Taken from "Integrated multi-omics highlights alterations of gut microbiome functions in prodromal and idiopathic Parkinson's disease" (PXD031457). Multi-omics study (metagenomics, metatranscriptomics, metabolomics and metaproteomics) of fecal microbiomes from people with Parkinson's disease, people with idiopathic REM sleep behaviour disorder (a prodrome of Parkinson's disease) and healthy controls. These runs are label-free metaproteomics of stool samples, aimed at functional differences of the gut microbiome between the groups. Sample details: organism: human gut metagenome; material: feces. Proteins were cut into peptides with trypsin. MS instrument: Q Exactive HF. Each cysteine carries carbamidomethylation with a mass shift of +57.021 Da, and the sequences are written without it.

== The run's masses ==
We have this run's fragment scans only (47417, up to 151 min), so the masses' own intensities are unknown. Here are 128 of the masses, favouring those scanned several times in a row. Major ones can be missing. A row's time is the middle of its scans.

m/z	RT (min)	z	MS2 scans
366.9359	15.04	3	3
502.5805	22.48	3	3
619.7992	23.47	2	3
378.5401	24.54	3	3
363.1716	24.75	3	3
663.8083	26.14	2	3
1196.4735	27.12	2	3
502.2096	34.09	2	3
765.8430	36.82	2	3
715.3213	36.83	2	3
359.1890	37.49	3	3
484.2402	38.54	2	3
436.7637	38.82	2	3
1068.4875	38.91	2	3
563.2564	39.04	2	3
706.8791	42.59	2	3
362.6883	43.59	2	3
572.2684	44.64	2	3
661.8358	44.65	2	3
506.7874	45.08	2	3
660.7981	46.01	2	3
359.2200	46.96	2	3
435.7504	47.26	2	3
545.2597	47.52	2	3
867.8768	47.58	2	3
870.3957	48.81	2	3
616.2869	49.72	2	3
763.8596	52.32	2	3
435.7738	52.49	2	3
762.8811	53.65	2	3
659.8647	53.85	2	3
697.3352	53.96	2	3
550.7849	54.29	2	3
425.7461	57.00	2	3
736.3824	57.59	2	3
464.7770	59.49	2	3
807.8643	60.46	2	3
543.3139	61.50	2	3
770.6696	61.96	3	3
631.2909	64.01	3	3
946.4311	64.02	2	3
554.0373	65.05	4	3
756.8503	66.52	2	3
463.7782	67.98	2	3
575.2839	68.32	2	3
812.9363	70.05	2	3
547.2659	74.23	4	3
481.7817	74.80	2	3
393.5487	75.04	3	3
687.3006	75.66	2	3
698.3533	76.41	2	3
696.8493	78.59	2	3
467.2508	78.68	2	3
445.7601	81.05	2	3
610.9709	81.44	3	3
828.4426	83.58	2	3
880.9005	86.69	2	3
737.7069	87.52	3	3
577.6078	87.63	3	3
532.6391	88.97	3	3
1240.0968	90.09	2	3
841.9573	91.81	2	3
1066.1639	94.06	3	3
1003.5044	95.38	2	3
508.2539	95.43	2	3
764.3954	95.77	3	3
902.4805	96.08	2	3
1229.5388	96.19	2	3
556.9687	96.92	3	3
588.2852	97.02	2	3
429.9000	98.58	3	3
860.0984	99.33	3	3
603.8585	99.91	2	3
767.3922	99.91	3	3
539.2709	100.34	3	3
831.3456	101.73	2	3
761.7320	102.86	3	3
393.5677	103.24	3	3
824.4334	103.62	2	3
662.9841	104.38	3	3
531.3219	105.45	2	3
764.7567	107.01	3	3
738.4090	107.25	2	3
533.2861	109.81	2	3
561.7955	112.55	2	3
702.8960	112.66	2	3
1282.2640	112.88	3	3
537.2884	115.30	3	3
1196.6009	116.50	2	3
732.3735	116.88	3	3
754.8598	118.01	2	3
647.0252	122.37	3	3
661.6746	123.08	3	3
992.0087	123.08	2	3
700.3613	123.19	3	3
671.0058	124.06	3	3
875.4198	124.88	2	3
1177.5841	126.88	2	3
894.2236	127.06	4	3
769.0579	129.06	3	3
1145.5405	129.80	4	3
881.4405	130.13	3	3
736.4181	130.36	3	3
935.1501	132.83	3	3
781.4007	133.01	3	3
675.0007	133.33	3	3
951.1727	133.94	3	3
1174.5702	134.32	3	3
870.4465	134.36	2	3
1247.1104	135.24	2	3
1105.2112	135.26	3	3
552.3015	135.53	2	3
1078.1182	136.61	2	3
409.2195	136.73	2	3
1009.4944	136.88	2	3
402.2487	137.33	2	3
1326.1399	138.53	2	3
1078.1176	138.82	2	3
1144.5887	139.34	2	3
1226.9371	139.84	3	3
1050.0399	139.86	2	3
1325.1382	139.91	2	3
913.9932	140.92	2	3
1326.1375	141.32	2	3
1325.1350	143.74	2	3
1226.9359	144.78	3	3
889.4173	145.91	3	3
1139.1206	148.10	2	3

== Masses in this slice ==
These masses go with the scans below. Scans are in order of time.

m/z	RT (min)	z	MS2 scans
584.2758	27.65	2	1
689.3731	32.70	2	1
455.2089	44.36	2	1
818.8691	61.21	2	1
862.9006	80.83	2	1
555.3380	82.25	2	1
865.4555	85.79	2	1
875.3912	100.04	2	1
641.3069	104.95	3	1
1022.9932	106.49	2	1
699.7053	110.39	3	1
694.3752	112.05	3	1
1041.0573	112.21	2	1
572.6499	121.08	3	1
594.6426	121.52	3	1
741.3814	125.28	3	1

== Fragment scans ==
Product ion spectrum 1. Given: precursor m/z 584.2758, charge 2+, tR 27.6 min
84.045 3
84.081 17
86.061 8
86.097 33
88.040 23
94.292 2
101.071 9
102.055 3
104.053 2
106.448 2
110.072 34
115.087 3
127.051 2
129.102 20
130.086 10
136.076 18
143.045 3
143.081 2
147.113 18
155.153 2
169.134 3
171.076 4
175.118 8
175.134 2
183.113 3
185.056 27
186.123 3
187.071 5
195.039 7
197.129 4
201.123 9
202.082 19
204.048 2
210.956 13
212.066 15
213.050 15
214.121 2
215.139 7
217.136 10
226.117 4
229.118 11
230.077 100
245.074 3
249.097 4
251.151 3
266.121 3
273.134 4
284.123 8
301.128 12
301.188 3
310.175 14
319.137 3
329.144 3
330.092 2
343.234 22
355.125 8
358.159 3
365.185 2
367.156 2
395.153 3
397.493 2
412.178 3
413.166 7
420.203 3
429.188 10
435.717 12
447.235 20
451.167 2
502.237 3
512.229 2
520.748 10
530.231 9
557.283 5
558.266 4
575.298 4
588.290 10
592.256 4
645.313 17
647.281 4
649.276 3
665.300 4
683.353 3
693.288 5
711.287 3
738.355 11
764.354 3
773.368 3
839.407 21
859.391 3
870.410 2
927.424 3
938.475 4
Sequence: DNVTYQHYK (0.99)
Labelled peaks:
84.045,immonium Q-NH3
84.081,immonium K-NH3
88.040,a1
101.071,immonium Q
110.072,immonium H
129.102,y1-H2O
130.086,y1-NH3
136.076,immonium Y
147.113,y1
183.113,internal VT-H2O
186.123,internal NV-CO
201.123,internal VT
202.082,a2
212.066,b2-H2O
213.050,b2-NH3
214.121,internal NV
230.077,b2
273.134,internal HY-CO
301.128,internal HY
310.175,y2
329.144,b3
412.178,b4-H2O
413.166,b4-NH3
420.203,y6 2+
429.188,internal YQH
447.235,y3
557.283,y4-H2O
558.266,y4-NH3
575.298,y4
592.256,internal YQHY
738.355,y5
839.407,y6
938.475,y7

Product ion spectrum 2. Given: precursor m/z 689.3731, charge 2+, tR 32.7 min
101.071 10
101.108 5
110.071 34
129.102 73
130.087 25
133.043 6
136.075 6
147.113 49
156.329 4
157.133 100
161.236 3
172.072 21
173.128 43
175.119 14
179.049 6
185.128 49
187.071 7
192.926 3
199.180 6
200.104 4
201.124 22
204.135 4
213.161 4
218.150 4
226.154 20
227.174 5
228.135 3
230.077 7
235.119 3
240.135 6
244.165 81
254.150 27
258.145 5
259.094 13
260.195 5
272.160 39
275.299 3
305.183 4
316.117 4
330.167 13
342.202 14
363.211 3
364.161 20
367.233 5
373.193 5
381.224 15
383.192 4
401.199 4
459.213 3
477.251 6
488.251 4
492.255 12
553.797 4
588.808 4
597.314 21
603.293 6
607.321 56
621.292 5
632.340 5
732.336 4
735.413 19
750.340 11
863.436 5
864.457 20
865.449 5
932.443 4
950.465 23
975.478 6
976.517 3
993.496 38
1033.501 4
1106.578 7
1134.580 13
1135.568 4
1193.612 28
Sequence: AISIEEKPEHPK (0.99)
Labelled peaks:
101.108,immonium K
110.071,immonium H
129.102,y1-H2O
130.087,y1-NH3
147.113,y1
157.133,a2
173.128,internal IS-CO
185.128,b2
201.124,internal IS
226.154,y2-H2O
235.119,internal HP
240.135,internal EK-H2O
244.165,y2
254.150,b3-H2O
258.145,internal EK
259.094,internal EE
272.160,b3
330.167,internal SIE
363.211,y3-H2O
364.161,internal PEH
367.233,b4-H2O
381.224,y3
488.251,y8-H2O 2+
492.255,y4-H2O
553.797,y9 2+
597.314,y10 2+
607.321,y5
735.413,y6
864.457,y7
975.478,y8-H2O
993.496,y8
1106.578,y9
1134.580,b10
1193.612,y10

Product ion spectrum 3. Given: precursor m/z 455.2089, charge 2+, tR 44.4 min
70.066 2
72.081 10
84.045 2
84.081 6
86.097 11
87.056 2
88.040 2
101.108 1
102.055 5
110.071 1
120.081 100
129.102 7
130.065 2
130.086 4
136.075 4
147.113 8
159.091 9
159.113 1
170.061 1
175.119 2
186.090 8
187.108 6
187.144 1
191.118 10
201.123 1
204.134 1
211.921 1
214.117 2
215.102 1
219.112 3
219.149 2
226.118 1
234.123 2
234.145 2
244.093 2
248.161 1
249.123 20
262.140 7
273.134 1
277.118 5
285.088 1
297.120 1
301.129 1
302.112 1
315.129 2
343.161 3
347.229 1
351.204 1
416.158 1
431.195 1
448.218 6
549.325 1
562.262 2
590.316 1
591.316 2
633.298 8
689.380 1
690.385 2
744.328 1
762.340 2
Sequence: FEANWDK (0.99)
Labelled peaks:
84.045,immonium E-H2O
84.081,immonium K-NH3
87.056,immonium N
88.040,immonium D
101.108,immonium K
102.055,immonium E
120.081,immonium F
129.102,y1-H2O
130.086,y1-NH3
147.113,y1
159.091,immonium W
249.123,a2
262.140,y2
273.134,internal NW-CO
277.118,b2
297.120,internal EAN-H2O
301.129,internal NW
302.112,internal WD
315.129,internal EAN
416.158,internal NWD
431.195,y3-NH3
448.218,y3
562.262,y4
633.298,y5
744.328,y6-H2O
762.340,y6

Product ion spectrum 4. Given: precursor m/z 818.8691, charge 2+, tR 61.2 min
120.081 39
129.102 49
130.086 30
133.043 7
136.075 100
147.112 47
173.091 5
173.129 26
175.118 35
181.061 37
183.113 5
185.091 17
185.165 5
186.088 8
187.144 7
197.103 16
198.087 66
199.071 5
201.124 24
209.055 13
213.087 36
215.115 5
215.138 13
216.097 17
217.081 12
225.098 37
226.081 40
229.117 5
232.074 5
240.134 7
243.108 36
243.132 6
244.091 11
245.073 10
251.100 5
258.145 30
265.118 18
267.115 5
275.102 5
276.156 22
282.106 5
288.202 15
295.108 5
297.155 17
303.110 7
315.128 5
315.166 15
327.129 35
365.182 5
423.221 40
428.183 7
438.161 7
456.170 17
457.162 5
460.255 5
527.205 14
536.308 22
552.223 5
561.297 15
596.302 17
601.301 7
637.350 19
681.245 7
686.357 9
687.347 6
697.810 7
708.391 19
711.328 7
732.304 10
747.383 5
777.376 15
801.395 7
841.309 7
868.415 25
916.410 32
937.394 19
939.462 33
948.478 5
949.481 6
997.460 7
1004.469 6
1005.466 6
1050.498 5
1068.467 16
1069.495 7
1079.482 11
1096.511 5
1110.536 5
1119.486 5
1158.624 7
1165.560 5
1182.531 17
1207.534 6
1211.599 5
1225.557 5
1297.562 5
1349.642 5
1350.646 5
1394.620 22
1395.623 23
Sequence: QNPDNEACATLFEK (0.99)
Labelled peaks:
120.081,immonium F
129.102,y1-H2O
130.086,y1-NH3
133.043,immonium C(cam)
147.112,y1
215.115,a2
225.098,b2-H2O
226.081,b2-NH3
243.108,b2
258.145,y2-H2O
276.156,y2
303.110,internal ACA
315.128,internal NEA
327.129,internal NPD
423.221,y3
438.161,b4-NH3
456.170,internal PDNE
527.205,internal PDNEA
536.308,y4
637.350,y5
681.245,b6-NH3
697.810,y12 2+
708.391,y6
868.415,y7
939.462,y8
1050.498,y9-H2O
1182.531,y10
1297.562,y11
1394.620,y12
1395.623,y12 M+1

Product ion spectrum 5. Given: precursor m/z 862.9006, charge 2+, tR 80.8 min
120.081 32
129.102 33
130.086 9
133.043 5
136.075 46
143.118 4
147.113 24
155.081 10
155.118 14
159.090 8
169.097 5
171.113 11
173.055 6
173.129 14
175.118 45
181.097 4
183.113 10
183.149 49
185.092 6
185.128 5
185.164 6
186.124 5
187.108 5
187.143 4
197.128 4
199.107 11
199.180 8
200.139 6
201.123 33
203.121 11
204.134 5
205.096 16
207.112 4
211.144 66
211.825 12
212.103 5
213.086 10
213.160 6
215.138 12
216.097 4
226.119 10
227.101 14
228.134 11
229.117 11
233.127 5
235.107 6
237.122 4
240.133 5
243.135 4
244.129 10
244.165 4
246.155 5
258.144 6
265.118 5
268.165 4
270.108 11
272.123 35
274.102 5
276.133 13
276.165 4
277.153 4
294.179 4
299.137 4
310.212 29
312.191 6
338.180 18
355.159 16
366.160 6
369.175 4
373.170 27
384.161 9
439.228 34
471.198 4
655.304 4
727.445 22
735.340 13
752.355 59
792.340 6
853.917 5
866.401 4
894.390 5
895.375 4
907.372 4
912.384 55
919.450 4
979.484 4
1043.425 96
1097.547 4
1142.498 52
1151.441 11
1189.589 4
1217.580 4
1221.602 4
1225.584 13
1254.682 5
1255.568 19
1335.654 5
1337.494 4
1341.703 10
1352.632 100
Sequence: GDVTPLVMCPTDYTR (0.99)
Labelled peaks:
133.043,immonium C(cam)
136.075,immonium Y
171.113,internal TP-CO
173.055,b2
173.129,internal VT-CO
175.118,y1
181.097,internal TP-H2O
183.113,internal VT-H2O
183.149,internal PL-CO
185.164,internal LV-CO
199.107,internal TP
201.123,internal VT
211.144,internal PL
213.160,internal LV
237.122,internal YT-CO
244.129,a3
265.118,internal YT
272.123,b3
276.165,y2
294.179,internal TPL-H2O
310.212,internal PLV
312.191,internal TPL
355.159,b4-H2O
373.170,b4
439.228,y3
655.304,y5
752.355,y6
912.384,y7
1043.425,y8
1142.498,y9
1255.568,y10
1352.632,y11

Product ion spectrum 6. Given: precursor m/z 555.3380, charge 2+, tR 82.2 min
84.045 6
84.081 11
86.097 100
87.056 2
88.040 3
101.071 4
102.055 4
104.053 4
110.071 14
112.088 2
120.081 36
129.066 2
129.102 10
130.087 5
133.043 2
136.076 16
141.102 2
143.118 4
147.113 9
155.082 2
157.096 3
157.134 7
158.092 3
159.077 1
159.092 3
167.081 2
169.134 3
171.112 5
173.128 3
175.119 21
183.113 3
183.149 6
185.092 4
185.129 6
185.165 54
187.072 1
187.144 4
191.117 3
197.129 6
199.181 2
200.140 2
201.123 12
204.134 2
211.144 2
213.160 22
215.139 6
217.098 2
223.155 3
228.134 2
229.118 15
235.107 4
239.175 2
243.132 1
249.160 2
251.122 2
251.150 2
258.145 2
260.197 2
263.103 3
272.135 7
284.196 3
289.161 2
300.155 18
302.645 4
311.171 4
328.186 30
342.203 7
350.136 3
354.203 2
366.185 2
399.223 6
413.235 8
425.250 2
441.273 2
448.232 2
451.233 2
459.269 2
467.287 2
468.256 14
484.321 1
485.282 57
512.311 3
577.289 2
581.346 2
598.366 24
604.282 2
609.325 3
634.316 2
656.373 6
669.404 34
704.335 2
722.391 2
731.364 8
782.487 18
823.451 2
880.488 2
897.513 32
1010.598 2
Sequence: VLDLAIPVNR (0.99)
Labelled peaks:
86.097,immonium L/I
87.056,immonium N
88.040,immonium D
112.088,immonium R-NH3
157.134,internal LA-CO
158.092,y1-NH3
169.134,internal PV-CO
175.119,y1
183.149,internal IP-CO
185.129,internal LA
185.165,a2
197.129,internal PV
201.123,internal LD-CO
211.144,internal IP
213.160,b2
229.118,internal LD
272.135,y2-NH3
289.161,y2
300.155,internal DLA
311.171,internal PVN
328.186,b3
342.203,internal LDL
441.273,b4
468.256,y4-NH3
485.282,y4
512.311,b5
598.366,y5
669.404,y6
782.487,y7
880.488,y8-NH3
897.513,y8
1010.598,y9

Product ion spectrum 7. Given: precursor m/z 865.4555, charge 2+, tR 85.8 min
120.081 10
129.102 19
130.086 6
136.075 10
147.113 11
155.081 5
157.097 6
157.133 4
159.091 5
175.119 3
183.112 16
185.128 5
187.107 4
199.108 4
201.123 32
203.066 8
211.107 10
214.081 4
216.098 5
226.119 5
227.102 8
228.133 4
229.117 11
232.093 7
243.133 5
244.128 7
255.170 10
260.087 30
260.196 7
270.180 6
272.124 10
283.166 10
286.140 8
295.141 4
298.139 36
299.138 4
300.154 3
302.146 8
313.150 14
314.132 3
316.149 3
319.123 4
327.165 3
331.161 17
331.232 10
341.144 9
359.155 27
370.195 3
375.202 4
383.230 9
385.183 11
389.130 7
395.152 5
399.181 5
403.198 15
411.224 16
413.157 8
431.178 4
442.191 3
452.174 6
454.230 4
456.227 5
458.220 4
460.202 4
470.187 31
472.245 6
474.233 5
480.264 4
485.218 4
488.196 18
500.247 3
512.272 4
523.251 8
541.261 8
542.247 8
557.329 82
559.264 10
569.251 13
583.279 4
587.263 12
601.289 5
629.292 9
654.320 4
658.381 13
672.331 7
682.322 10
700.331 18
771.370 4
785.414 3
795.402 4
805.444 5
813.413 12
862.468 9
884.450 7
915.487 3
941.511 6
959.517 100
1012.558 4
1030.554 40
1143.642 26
Sequence: EVSDGVIAPGFTPEAIK (0.99)
Labelled peaks:
120.081,immonium F
129.102,y1-H2O
130.086,y1-NH3
147.113,y1
155.081,internal PG
157.097,internal GV
157.133,internal IA-CO
185.128,internal IA
187.107,internal VS
199.108,internal TP
201.123,a2
203.066,internal SD
211.107,b2-H2O
226.119,internal APG
227.102,internal PE
229.117,b2
260.087,internal SDG
260.196,y2
270.180,internal GVI
272.124,internal DGV
298.139,b3-H2O
316.149,b3
331.232,y3
359.155,internal VSDG
403.198,internal PGFT
411.224,internal PEAI
431.178,b4
460.202,a5
470.187,b5-H2O
480.264,y9 2+
488.196,b5
500.247,internal PGFTP
557.329,y5
569.251,b6-H2O
587.263,b6
629.292,internal PGFTPE
658.381,y6
805.444,y7
862.468,y8
941.511,y9-H2O
959.517,y9
1012.558,y10-H2O
1030.554,y10
1143.642,y11

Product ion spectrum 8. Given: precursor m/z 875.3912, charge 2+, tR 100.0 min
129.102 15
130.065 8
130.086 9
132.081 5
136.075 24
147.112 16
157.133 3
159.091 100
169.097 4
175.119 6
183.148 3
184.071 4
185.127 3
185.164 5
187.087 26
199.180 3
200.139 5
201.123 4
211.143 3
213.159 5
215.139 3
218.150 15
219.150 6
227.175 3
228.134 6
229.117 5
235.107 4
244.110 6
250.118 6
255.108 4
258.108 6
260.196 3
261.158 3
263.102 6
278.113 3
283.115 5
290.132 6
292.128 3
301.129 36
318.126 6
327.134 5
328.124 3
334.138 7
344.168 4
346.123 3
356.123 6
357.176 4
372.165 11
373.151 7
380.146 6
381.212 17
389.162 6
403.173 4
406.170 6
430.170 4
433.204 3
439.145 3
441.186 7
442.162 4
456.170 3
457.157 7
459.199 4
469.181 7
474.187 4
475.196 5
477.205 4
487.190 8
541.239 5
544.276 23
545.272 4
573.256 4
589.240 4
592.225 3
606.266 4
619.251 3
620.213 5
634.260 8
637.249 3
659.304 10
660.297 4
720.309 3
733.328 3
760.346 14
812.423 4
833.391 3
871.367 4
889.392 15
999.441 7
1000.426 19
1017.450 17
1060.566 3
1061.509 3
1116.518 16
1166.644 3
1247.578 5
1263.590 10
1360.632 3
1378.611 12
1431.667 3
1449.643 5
Sequence: GGWADFVQETDYYAK (0.99)
Labelled peaks:
129.102,y1-H2O
130.086,y1-NH3
136.075,immonium Y
147.112,y1
159.091,immonium W
200.139,y2-H2O
201.123,y2-NH3
218.150,y2
228.134,internal VQ
235.107,internal YA
258.108,internal QE
263.102,internal DF
283.115,b3-H2O
301.129,b3
327.134,internal YY
334.138,internal ADF
344.168,a4
346.123,internal ETD
357.176,internal VQE
372.165,b4
373.151,internal WAD
380.146,internal TDY
381.212,y3
430.170,internal GWAD
433.204,internal ADFV
442.162,internal DYY
459.199,a5
469.181,b5-H2O
487.190,b5
544.276,y4
606.266,a6
634.260,b6
659.304,y5
733.328,b7
760.346,y6
889.392,y7
999.441,y8-H2O
1000.426,y8-NH3
1017.450,y8
1116.518,y9
1263.590,y10
1378.611,y11
1449.643,y12

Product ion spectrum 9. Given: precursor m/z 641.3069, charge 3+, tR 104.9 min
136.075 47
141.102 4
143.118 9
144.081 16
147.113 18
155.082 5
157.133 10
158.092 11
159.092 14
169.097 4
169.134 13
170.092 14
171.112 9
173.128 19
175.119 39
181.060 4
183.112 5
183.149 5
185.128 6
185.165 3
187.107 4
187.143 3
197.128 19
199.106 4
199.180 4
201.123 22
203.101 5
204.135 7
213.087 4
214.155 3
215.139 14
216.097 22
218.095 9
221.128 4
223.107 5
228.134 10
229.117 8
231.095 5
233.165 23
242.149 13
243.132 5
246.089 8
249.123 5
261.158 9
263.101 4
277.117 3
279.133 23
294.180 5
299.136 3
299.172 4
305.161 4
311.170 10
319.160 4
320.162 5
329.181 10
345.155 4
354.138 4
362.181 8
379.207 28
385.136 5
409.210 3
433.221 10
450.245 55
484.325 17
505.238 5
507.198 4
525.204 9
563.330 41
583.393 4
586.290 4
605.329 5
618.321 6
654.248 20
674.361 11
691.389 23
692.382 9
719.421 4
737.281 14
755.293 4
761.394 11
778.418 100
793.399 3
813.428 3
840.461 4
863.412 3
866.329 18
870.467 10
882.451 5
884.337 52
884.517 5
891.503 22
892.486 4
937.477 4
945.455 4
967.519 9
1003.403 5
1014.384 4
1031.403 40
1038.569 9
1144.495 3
Sequence: DTHGNETEFISQLAGFR (0.99)
Labelled peaks:
157.133,internal LA-CO
158.092,y1-NH3
173.128,internal IS-CO
175.119,y1
183.112,internal IS-H2O
185.128,internal LA
201.123,internal IS
214.155,internal QL-CO
216.097,internal SQ
233.165,internal FI-CO
242.149,internal QL
249.123,internal EF-CO
261.158,internal FI
277.117,internal EF
305.161,y2-NH3
311.170,internal ISQ-H2O
329.181,internal ISQ
354.138,b3
362.181,y3-NH3
379.207,y3
433.221,y4-NH3
450.245,y4
507.198,b5-H2O
525.204,b5
563.330,y5
654.248,b6
674.361,y6-NH3
691.389,y6
737.281,b7-H2O
755.293,b7
761.394,y7-NH3
778.418,y7
866.329,b8-H2O
884.337,b8
891.503,y8
1003.403,a9
1014.384,b9-NH3
1031.403,b9
1038.569,y9
1144.495,b10

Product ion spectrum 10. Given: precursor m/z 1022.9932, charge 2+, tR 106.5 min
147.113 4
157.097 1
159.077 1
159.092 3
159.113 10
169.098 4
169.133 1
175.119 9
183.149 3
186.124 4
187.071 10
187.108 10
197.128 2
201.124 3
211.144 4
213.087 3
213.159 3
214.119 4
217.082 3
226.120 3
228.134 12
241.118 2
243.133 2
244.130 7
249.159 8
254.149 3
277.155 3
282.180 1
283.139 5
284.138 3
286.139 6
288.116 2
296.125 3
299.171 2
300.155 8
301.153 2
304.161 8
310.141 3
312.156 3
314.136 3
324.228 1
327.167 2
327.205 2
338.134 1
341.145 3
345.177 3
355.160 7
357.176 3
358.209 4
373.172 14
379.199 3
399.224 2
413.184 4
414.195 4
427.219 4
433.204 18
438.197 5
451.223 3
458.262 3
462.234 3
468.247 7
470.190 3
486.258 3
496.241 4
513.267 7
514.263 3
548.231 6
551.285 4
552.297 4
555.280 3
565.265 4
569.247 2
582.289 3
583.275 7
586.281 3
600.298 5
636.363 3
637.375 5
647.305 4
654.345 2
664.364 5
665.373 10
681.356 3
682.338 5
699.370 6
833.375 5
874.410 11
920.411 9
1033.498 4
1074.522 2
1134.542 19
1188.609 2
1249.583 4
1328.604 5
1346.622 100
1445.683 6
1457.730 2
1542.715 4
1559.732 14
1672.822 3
Sequence: SVGEINVPDTLSWVDEER (0.65); else SVGELNVPDTLSWVDEER (0.35)
The sequence fits with Ile and with Leu.
Labelled peaks (top candidate):
157.097,internal VG
159.077,internal GE-CO
159.092,immonium W
159.113,a2
169.098,b2-H2O
169.133,internal VP-CO
175.119,y1
186.124,internal NV-CO
187.071,internal GE
187.108,b2
197.128,internal VP
201.124,internal LS
213.087,internal PD
214.119,internal NV
217.082,internal DT
226.120,b3-H2O
228.134,internal IN
243.133,internal EI
244.130,b3
286.139,internal VGE
296.125,internal PDT-H2O
300.155,internal GEI
304.161,y2
312.156,internal VPD
314.136,internal PDT
327.205,internal INV
345.177,a4
355.160,b4-H2O
357.176,internal EIN
373.172,b4
399.224,internal VGEI
414.195,internal GEIN
427.219,internal PDTL
433.204,y3
458.262,a5
468.247,b5-H2O
486.258,b5
548.231,y4
582.289,b6-H2O
583.275,b6-NH3
600.298,b6
647.305,y5
681.356,b7-H2O
682.338,b7-NH3
699.370,b7
833.375,y6
920.411,y7
1033.498,y8
1134.542,y9
1249.583,y10
1328.604,y11-H2O
1346.622,y11
1445.683,y12
1542.715,y13-NH3
1559.732,y13
1672.822,y14

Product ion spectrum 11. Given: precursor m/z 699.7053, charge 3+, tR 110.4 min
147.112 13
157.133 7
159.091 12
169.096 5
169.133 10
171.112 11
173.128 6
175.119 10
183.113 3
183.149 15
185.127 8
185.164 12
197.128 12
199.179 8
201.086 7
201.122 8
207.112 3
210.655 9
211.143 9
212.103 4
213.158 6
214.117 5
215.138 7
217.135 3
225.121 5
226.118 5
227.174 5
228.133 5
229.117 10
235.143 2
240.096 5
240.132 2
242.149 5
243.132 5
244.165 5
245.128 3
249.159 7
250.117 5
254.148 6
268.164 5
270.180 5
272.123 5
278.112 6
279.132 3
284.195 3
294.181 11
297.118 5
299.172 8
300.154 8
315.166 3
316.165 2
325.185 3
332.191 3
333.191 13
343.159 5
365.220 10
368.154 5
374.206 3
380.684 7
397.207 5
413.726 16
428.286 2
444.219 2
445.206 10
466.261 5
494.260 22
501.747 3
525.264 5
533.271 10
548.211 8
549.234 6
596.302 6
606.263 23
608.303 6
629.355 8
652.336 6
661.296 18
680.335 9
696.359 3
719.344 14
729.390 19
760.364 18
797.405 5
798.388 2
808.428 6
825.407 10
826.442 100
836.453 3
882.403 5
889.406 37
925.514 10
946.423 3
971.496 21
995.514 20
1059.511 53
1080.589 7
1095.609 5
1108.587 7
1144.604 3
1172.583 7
Sequence: M[Oxidation]RDEIVELGIVPPVAEWK (0.99)
Labelled peaks:
147.112,y1
159.091,immonium W
169.133,internal VP-CO
171.112,internal LG
185.164,internal IV-CO
197.128,internal VP
201.086,b3-H2O 2+
201.122,internal VE-CO
213.158,internal IV
215.138,internal EI-CO
225.121,internal EI-H2O
229.117,internal VE
243.132,internal EI
268.164,internal PVA
270.180,internal GIV
284.195,internal LGI
294.181,internal VPP
300.154,internal ELG
316.165,y2-NH3
333.191,y2
365.220,internal PPVA
380.684,b6 2+
397.207,internal PVAE
413.726,y7 2+
444.219,y3-H2O
445.206,b7 2+
494.260,internal PPVAE
501.747,b8 2+
533.271,y4
548.211,b4
661.296,b5
680.335,internal PPVAEW
729.390,y6
760.364,b6
808.428,y7-H2O
825.407,b7-CH4SO
826.442,y7
889.406,b7
925.514,y8
995.514,b9-CH4SO
1059.511,b9
1095.609,y10
1144.604,a10
1172.583,b10

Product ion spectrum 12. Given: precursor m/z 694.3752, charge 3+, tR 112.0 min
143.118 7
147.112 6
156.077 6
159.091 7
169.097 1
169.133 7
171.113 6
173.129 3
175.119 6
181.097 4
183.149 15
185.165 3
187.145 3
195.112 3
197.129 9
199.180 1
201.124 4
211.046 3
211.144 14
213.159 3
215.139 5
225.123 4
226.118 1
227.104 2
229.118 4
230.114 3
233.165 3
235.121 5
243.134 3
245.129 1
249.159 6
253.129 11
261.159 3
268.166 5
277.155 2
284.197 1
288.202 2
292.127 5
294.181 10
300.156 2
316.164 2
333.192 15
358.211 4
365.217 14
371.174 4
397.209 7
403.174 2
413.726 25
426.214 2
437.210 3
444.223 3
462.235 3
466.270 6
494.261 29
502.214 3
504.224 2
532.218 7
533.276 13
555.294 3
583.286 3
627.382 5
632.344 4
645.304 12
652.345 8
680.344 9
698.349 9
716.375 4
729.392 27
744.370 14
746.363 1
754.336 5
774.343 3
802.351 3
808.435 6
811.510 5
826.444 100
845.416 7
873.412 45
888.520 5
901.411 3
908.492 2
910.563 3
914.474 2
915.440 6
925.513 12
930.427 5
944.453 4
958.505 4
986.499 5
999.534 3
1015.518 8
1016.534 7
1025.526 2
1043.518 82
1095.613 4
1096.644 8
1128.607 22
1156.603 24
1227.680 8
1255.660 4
Compared with scan 11, this peptide measures about 15.99 Da lighter. The peaks in common include that scan's y1, y2, y4, y6, y7, y7 2+, y8 and y10. Moved by the same mass, divided by the ion's charge: scan 11's b4 to 532.218, b5 to 645.304, b6 to 744.370, b7 to 873.412, b7 2+ to 437.210.
Sequence: MRDEIVELGIVPPVAEWK (0.99)
Labelled peaks:
143.118,internal LG-CO
147.112,y1
159.091,immonium W
169.133,internal VP-CO
171.113,internal LG
185.165,internal IV-CO
195.112,internal PP
197.129,internal VP
201.124,internal VE-CO
213.159,internal IV
215.139,internal EI-CO
225.123,internal EI-H2O
229.118,internal VE
243.134,internal EI
268.166,internal PVA
284.197,internal LGI
294.181,internal VPP
300.156,internal ELG
316.164,y2-NH3
333.192,y2
365.217,internal PPVA
397.209,internal PVAE
403.174,b3
413.726,y7 2+
437.210,b7 2+
444.223,y3-H2O
462.235,y3
494.261,internal PPVAE
504.224,a4
532.218,b4
533.276,y4
583.286,internal PVAEW
632.344,y5
645.304,b5
680.344,internal PPVAEW
716.375,a6
729.392,y6
744.370,b6
808.435,y7-H2O
826.444,y7
845.416,a7
873.412,b7
908.492,y8-NH3
925.513,y8
958.505,a8
986.499,b8
1015.518,a9
1043.518,b9
1095.613,y10
1128.607,a10
1156.603,b10
1227.680,a11
1255.660,b11

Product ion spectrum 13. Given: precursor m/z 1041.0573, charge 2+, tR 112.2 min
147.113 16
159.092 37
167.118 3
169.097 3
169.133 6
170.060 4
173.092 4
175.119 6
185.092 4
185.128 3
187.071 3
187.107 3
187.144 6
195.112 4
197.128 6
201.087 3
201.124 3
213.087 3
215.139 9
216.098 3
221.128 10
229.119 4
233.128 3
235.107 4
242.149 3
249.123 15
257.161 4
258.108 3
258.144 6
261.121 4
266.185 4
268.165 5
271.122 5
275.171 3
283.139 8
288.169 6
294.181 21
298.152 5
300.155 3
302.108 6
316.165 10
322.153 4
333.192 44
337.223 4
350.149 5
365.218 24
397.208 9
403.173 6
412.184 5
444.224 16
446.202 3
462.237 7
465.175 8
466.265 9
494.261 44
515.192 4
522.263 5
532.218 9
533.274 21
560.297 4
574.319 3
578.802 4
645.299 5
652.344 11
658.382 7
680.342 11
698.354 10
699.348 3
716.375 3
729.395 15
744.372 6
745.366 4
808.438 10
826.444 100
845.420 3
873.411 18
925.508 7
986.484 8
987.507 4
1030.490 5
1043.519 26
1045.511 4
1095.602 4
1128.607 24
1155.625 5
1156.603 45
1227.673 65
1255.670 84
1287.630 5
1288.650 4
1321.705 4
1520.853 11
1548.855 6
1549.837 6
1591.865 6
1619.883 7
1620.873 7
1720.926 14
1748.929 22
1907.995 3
Same neutral mass as scan 12, at another charge and at about the same time. Recurring here: scan 12's y1, y2, y3, y4, y6, y7, y8 and y10.
Sequence: MRDEIVELGIVPPVAEWK (0.99)
Labelled peaks:
147.113,y1
159.092,immonium W
167.118,internal PP-CO
169.133,internal VP-CO
173.092,internal AE-CO
195.112,internal PP
197.128,internal VP
201.087,internal AE
201.124,internal VE-CO
229.119,internal VE
268.165,internal PVA
271.122,b2-NH3
294.181,internal VPP
300.155,internal ELG
316.165,y2-NH3
333.192,y2
365.218,internal PPVA
397.208,internal PVAE
403.173,b3
444.224,y3-H2O
462.237,y3
494.261,internal PPVAE
515.192,b4-NH3
522.263,b9 2+
532.218,b4
533.274,y4
578.802,b10 2+
645.299,b5
680.342,internal PPVAEW
716.375,b13-H2O 2+
729.395,y6
744.372,b6
808.438,y7-H2O
826.444,y7
845.420,a7
873.411,b7
925.508,y8
986.484,b8
1043.519,b9
1095.602,y10
1128.607,a10
1156.603,b10
1227.673,a11
1255.670,b11
1520.853,a14
1548.855,b14
1619.883,b15
1620.873,b15 M+1
1720.926,a16
1748.929,b16

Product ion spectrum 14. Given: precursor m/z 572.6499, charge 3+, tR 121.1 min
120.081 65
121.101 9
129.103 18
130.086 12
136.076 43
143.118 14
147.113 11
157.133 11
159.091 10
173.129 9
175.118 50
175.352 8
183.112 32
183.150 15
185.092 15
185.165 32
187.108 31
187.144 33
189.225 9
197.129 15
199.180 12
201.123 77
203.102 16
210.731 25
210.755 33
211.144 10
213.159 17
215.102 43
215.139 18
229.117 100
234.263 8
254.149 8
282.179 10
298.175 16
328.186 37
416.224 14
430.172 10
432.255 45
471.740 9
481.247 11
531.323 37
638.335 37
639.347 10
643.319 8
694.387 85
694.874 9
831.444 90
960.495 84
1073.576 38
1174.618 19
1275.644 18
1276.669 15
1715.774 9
Sequence: IDVLTTIEHYVSVAR (0.99)
Labelled peaks:
136.076,immonium Y
175.118,y1
185.092,internal TT-H2O
185.165,internal VL-CO
187.108,internal VS
187.144,internal LT-CO
197.129,internal LT-H2O
201.123,a2
203.102,internal TT
213.159,internal VL
215.102,internal DV
215.139,internal LT
229.117,b2
328.186,b3
416.224,y7 2+
430.172,internal EHY
432.255,y4
471.740,y8-H2O 2+
531.323,y5
638.335,y11 2+
694.387,y6
694.874,y12 2+
831.444,y7
960.495,y8
1073.576,y9
1174.618,y10

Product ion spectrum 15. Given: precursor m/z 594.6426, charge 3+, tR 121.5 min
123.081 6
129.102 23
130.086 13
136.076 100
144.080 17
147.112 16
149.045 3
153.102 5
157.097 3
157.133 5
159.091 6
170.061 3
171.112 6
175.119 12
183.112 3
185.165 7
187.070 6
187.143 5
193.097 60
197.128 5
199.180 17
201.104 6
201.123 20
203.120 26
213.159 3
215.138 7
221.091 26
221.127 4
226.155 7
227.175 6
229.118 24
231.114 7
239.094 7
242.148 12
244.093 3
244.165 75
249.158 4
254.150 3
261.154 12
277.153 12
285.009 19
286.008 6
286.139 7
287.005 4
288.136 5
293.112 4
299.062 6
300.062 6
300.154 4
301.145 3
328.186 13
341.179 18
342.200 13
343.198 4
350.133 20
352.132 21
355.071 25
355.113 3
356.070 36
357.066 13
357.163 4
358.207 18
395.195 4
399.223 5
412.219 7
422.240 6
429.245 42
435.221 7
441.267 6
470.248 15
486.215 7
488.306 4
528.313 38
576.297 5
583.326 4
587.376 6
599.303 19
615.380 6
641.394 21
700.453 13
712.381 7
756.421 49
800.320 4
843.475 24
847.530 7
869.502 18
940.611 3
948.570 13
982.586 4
Sequence: no reliable match

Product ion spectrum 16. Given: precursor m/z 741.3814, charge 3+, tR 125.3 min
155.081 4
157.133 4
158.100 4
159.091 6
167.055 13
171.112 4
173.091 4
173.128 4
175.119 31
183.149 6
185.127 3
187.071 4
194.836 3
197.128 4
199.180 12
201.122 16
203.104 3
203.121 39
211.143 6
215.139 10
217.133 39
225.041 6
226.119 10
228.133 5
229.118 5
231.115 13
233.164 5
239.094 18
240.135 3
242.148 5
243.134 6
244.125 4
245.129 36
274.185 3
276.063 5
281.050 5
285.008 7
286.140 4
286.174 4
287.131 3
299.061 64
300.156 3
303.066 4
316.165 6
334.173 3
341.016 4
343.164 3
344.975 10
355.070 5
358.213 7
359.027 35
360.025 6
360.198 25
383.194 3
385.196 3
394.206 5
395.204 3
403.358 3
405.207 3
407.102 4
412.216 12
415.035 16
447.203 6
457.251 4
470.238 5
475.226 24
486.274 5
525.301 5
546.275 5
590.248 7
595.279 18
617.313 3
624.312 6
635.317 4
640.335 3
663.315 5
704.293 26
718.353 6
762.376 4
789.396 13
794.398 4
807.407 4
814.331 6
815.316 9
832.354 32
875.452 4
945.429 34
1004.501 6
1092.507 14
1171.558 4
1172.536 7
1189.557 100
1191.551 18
Sequence: MVFSVATALIPFLQNDDANR (0.99)
Labelled peaks:
155.081,internal AT-H2O
157.133,internal AL-CO
171.112,internal VA
173.091,internal AT
175.119,y1
183.149,internal IP-CO
185.127,internal AL
187.071,internal DA
203.121,a2
211.143,internal IP
217.133,internal PF-CO
231.115,b2
242.148,internal LQ
245.129,internal PF
286.174,internal TAL
316.165,internal VFS-H2O
334.173,internal VFS
358.213,internal IPF
360.198,y3
447.203,b4-H2O
475.226,y4
546.275,b5-H2O
590.248,y5
595.279,y10 2+
617.313,b6-H2O
635.317,b6
704.293,y6
718.353,b7-H2O
789.396,b8-H2O
794.398,y14 2+
807.407,b8
814.331,y7-H2O
815.316,y7-NH3
832.354,y7
945.429,y8
1092.507,y9
1171.558,y10-H2O
1172.536,y10-NH3
1189.557,y10
Likely also present: CDMVDDEELLELVEMEVR (3+), giving y2 274.185, b2 276.063, b3 407.102, y5 663.315, y6 762.376, y8 1004.501

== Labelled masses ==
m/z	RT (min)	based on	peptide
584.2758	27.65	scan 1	DNVTYQHYK
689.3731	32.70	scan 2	AISIEEKPEHPK
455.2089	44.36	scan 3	FEANWDK
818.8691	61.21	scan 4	QNPDNEACATLFEK
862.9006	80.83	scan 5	GDVTPLVMCPTDYTR
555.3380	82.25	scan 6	VLDLAIPVNR
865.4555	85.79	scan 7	EVSDGVIAPGFTPEAIK
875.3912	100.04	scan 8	GGWADFVQETDYYAK
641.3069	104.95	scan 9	DTHGNETEFISQLAGFR
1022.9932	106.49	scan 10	SVGEINVPDTLSWVDEER (I or L uncertain)
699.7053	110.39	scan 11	M[Oxidation]RDEIVELGIVPPVAEWK
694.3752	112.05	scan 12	MRDEIVELGIVPPVAEWK
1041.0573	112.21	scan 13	MRDEIVELGIVPPVAEWK
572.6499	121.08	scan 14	IDVLTTIEHYVSVAR
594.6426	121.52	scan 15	unlabelled
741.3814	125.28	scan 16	MVFSVATALIPFLQNDDANR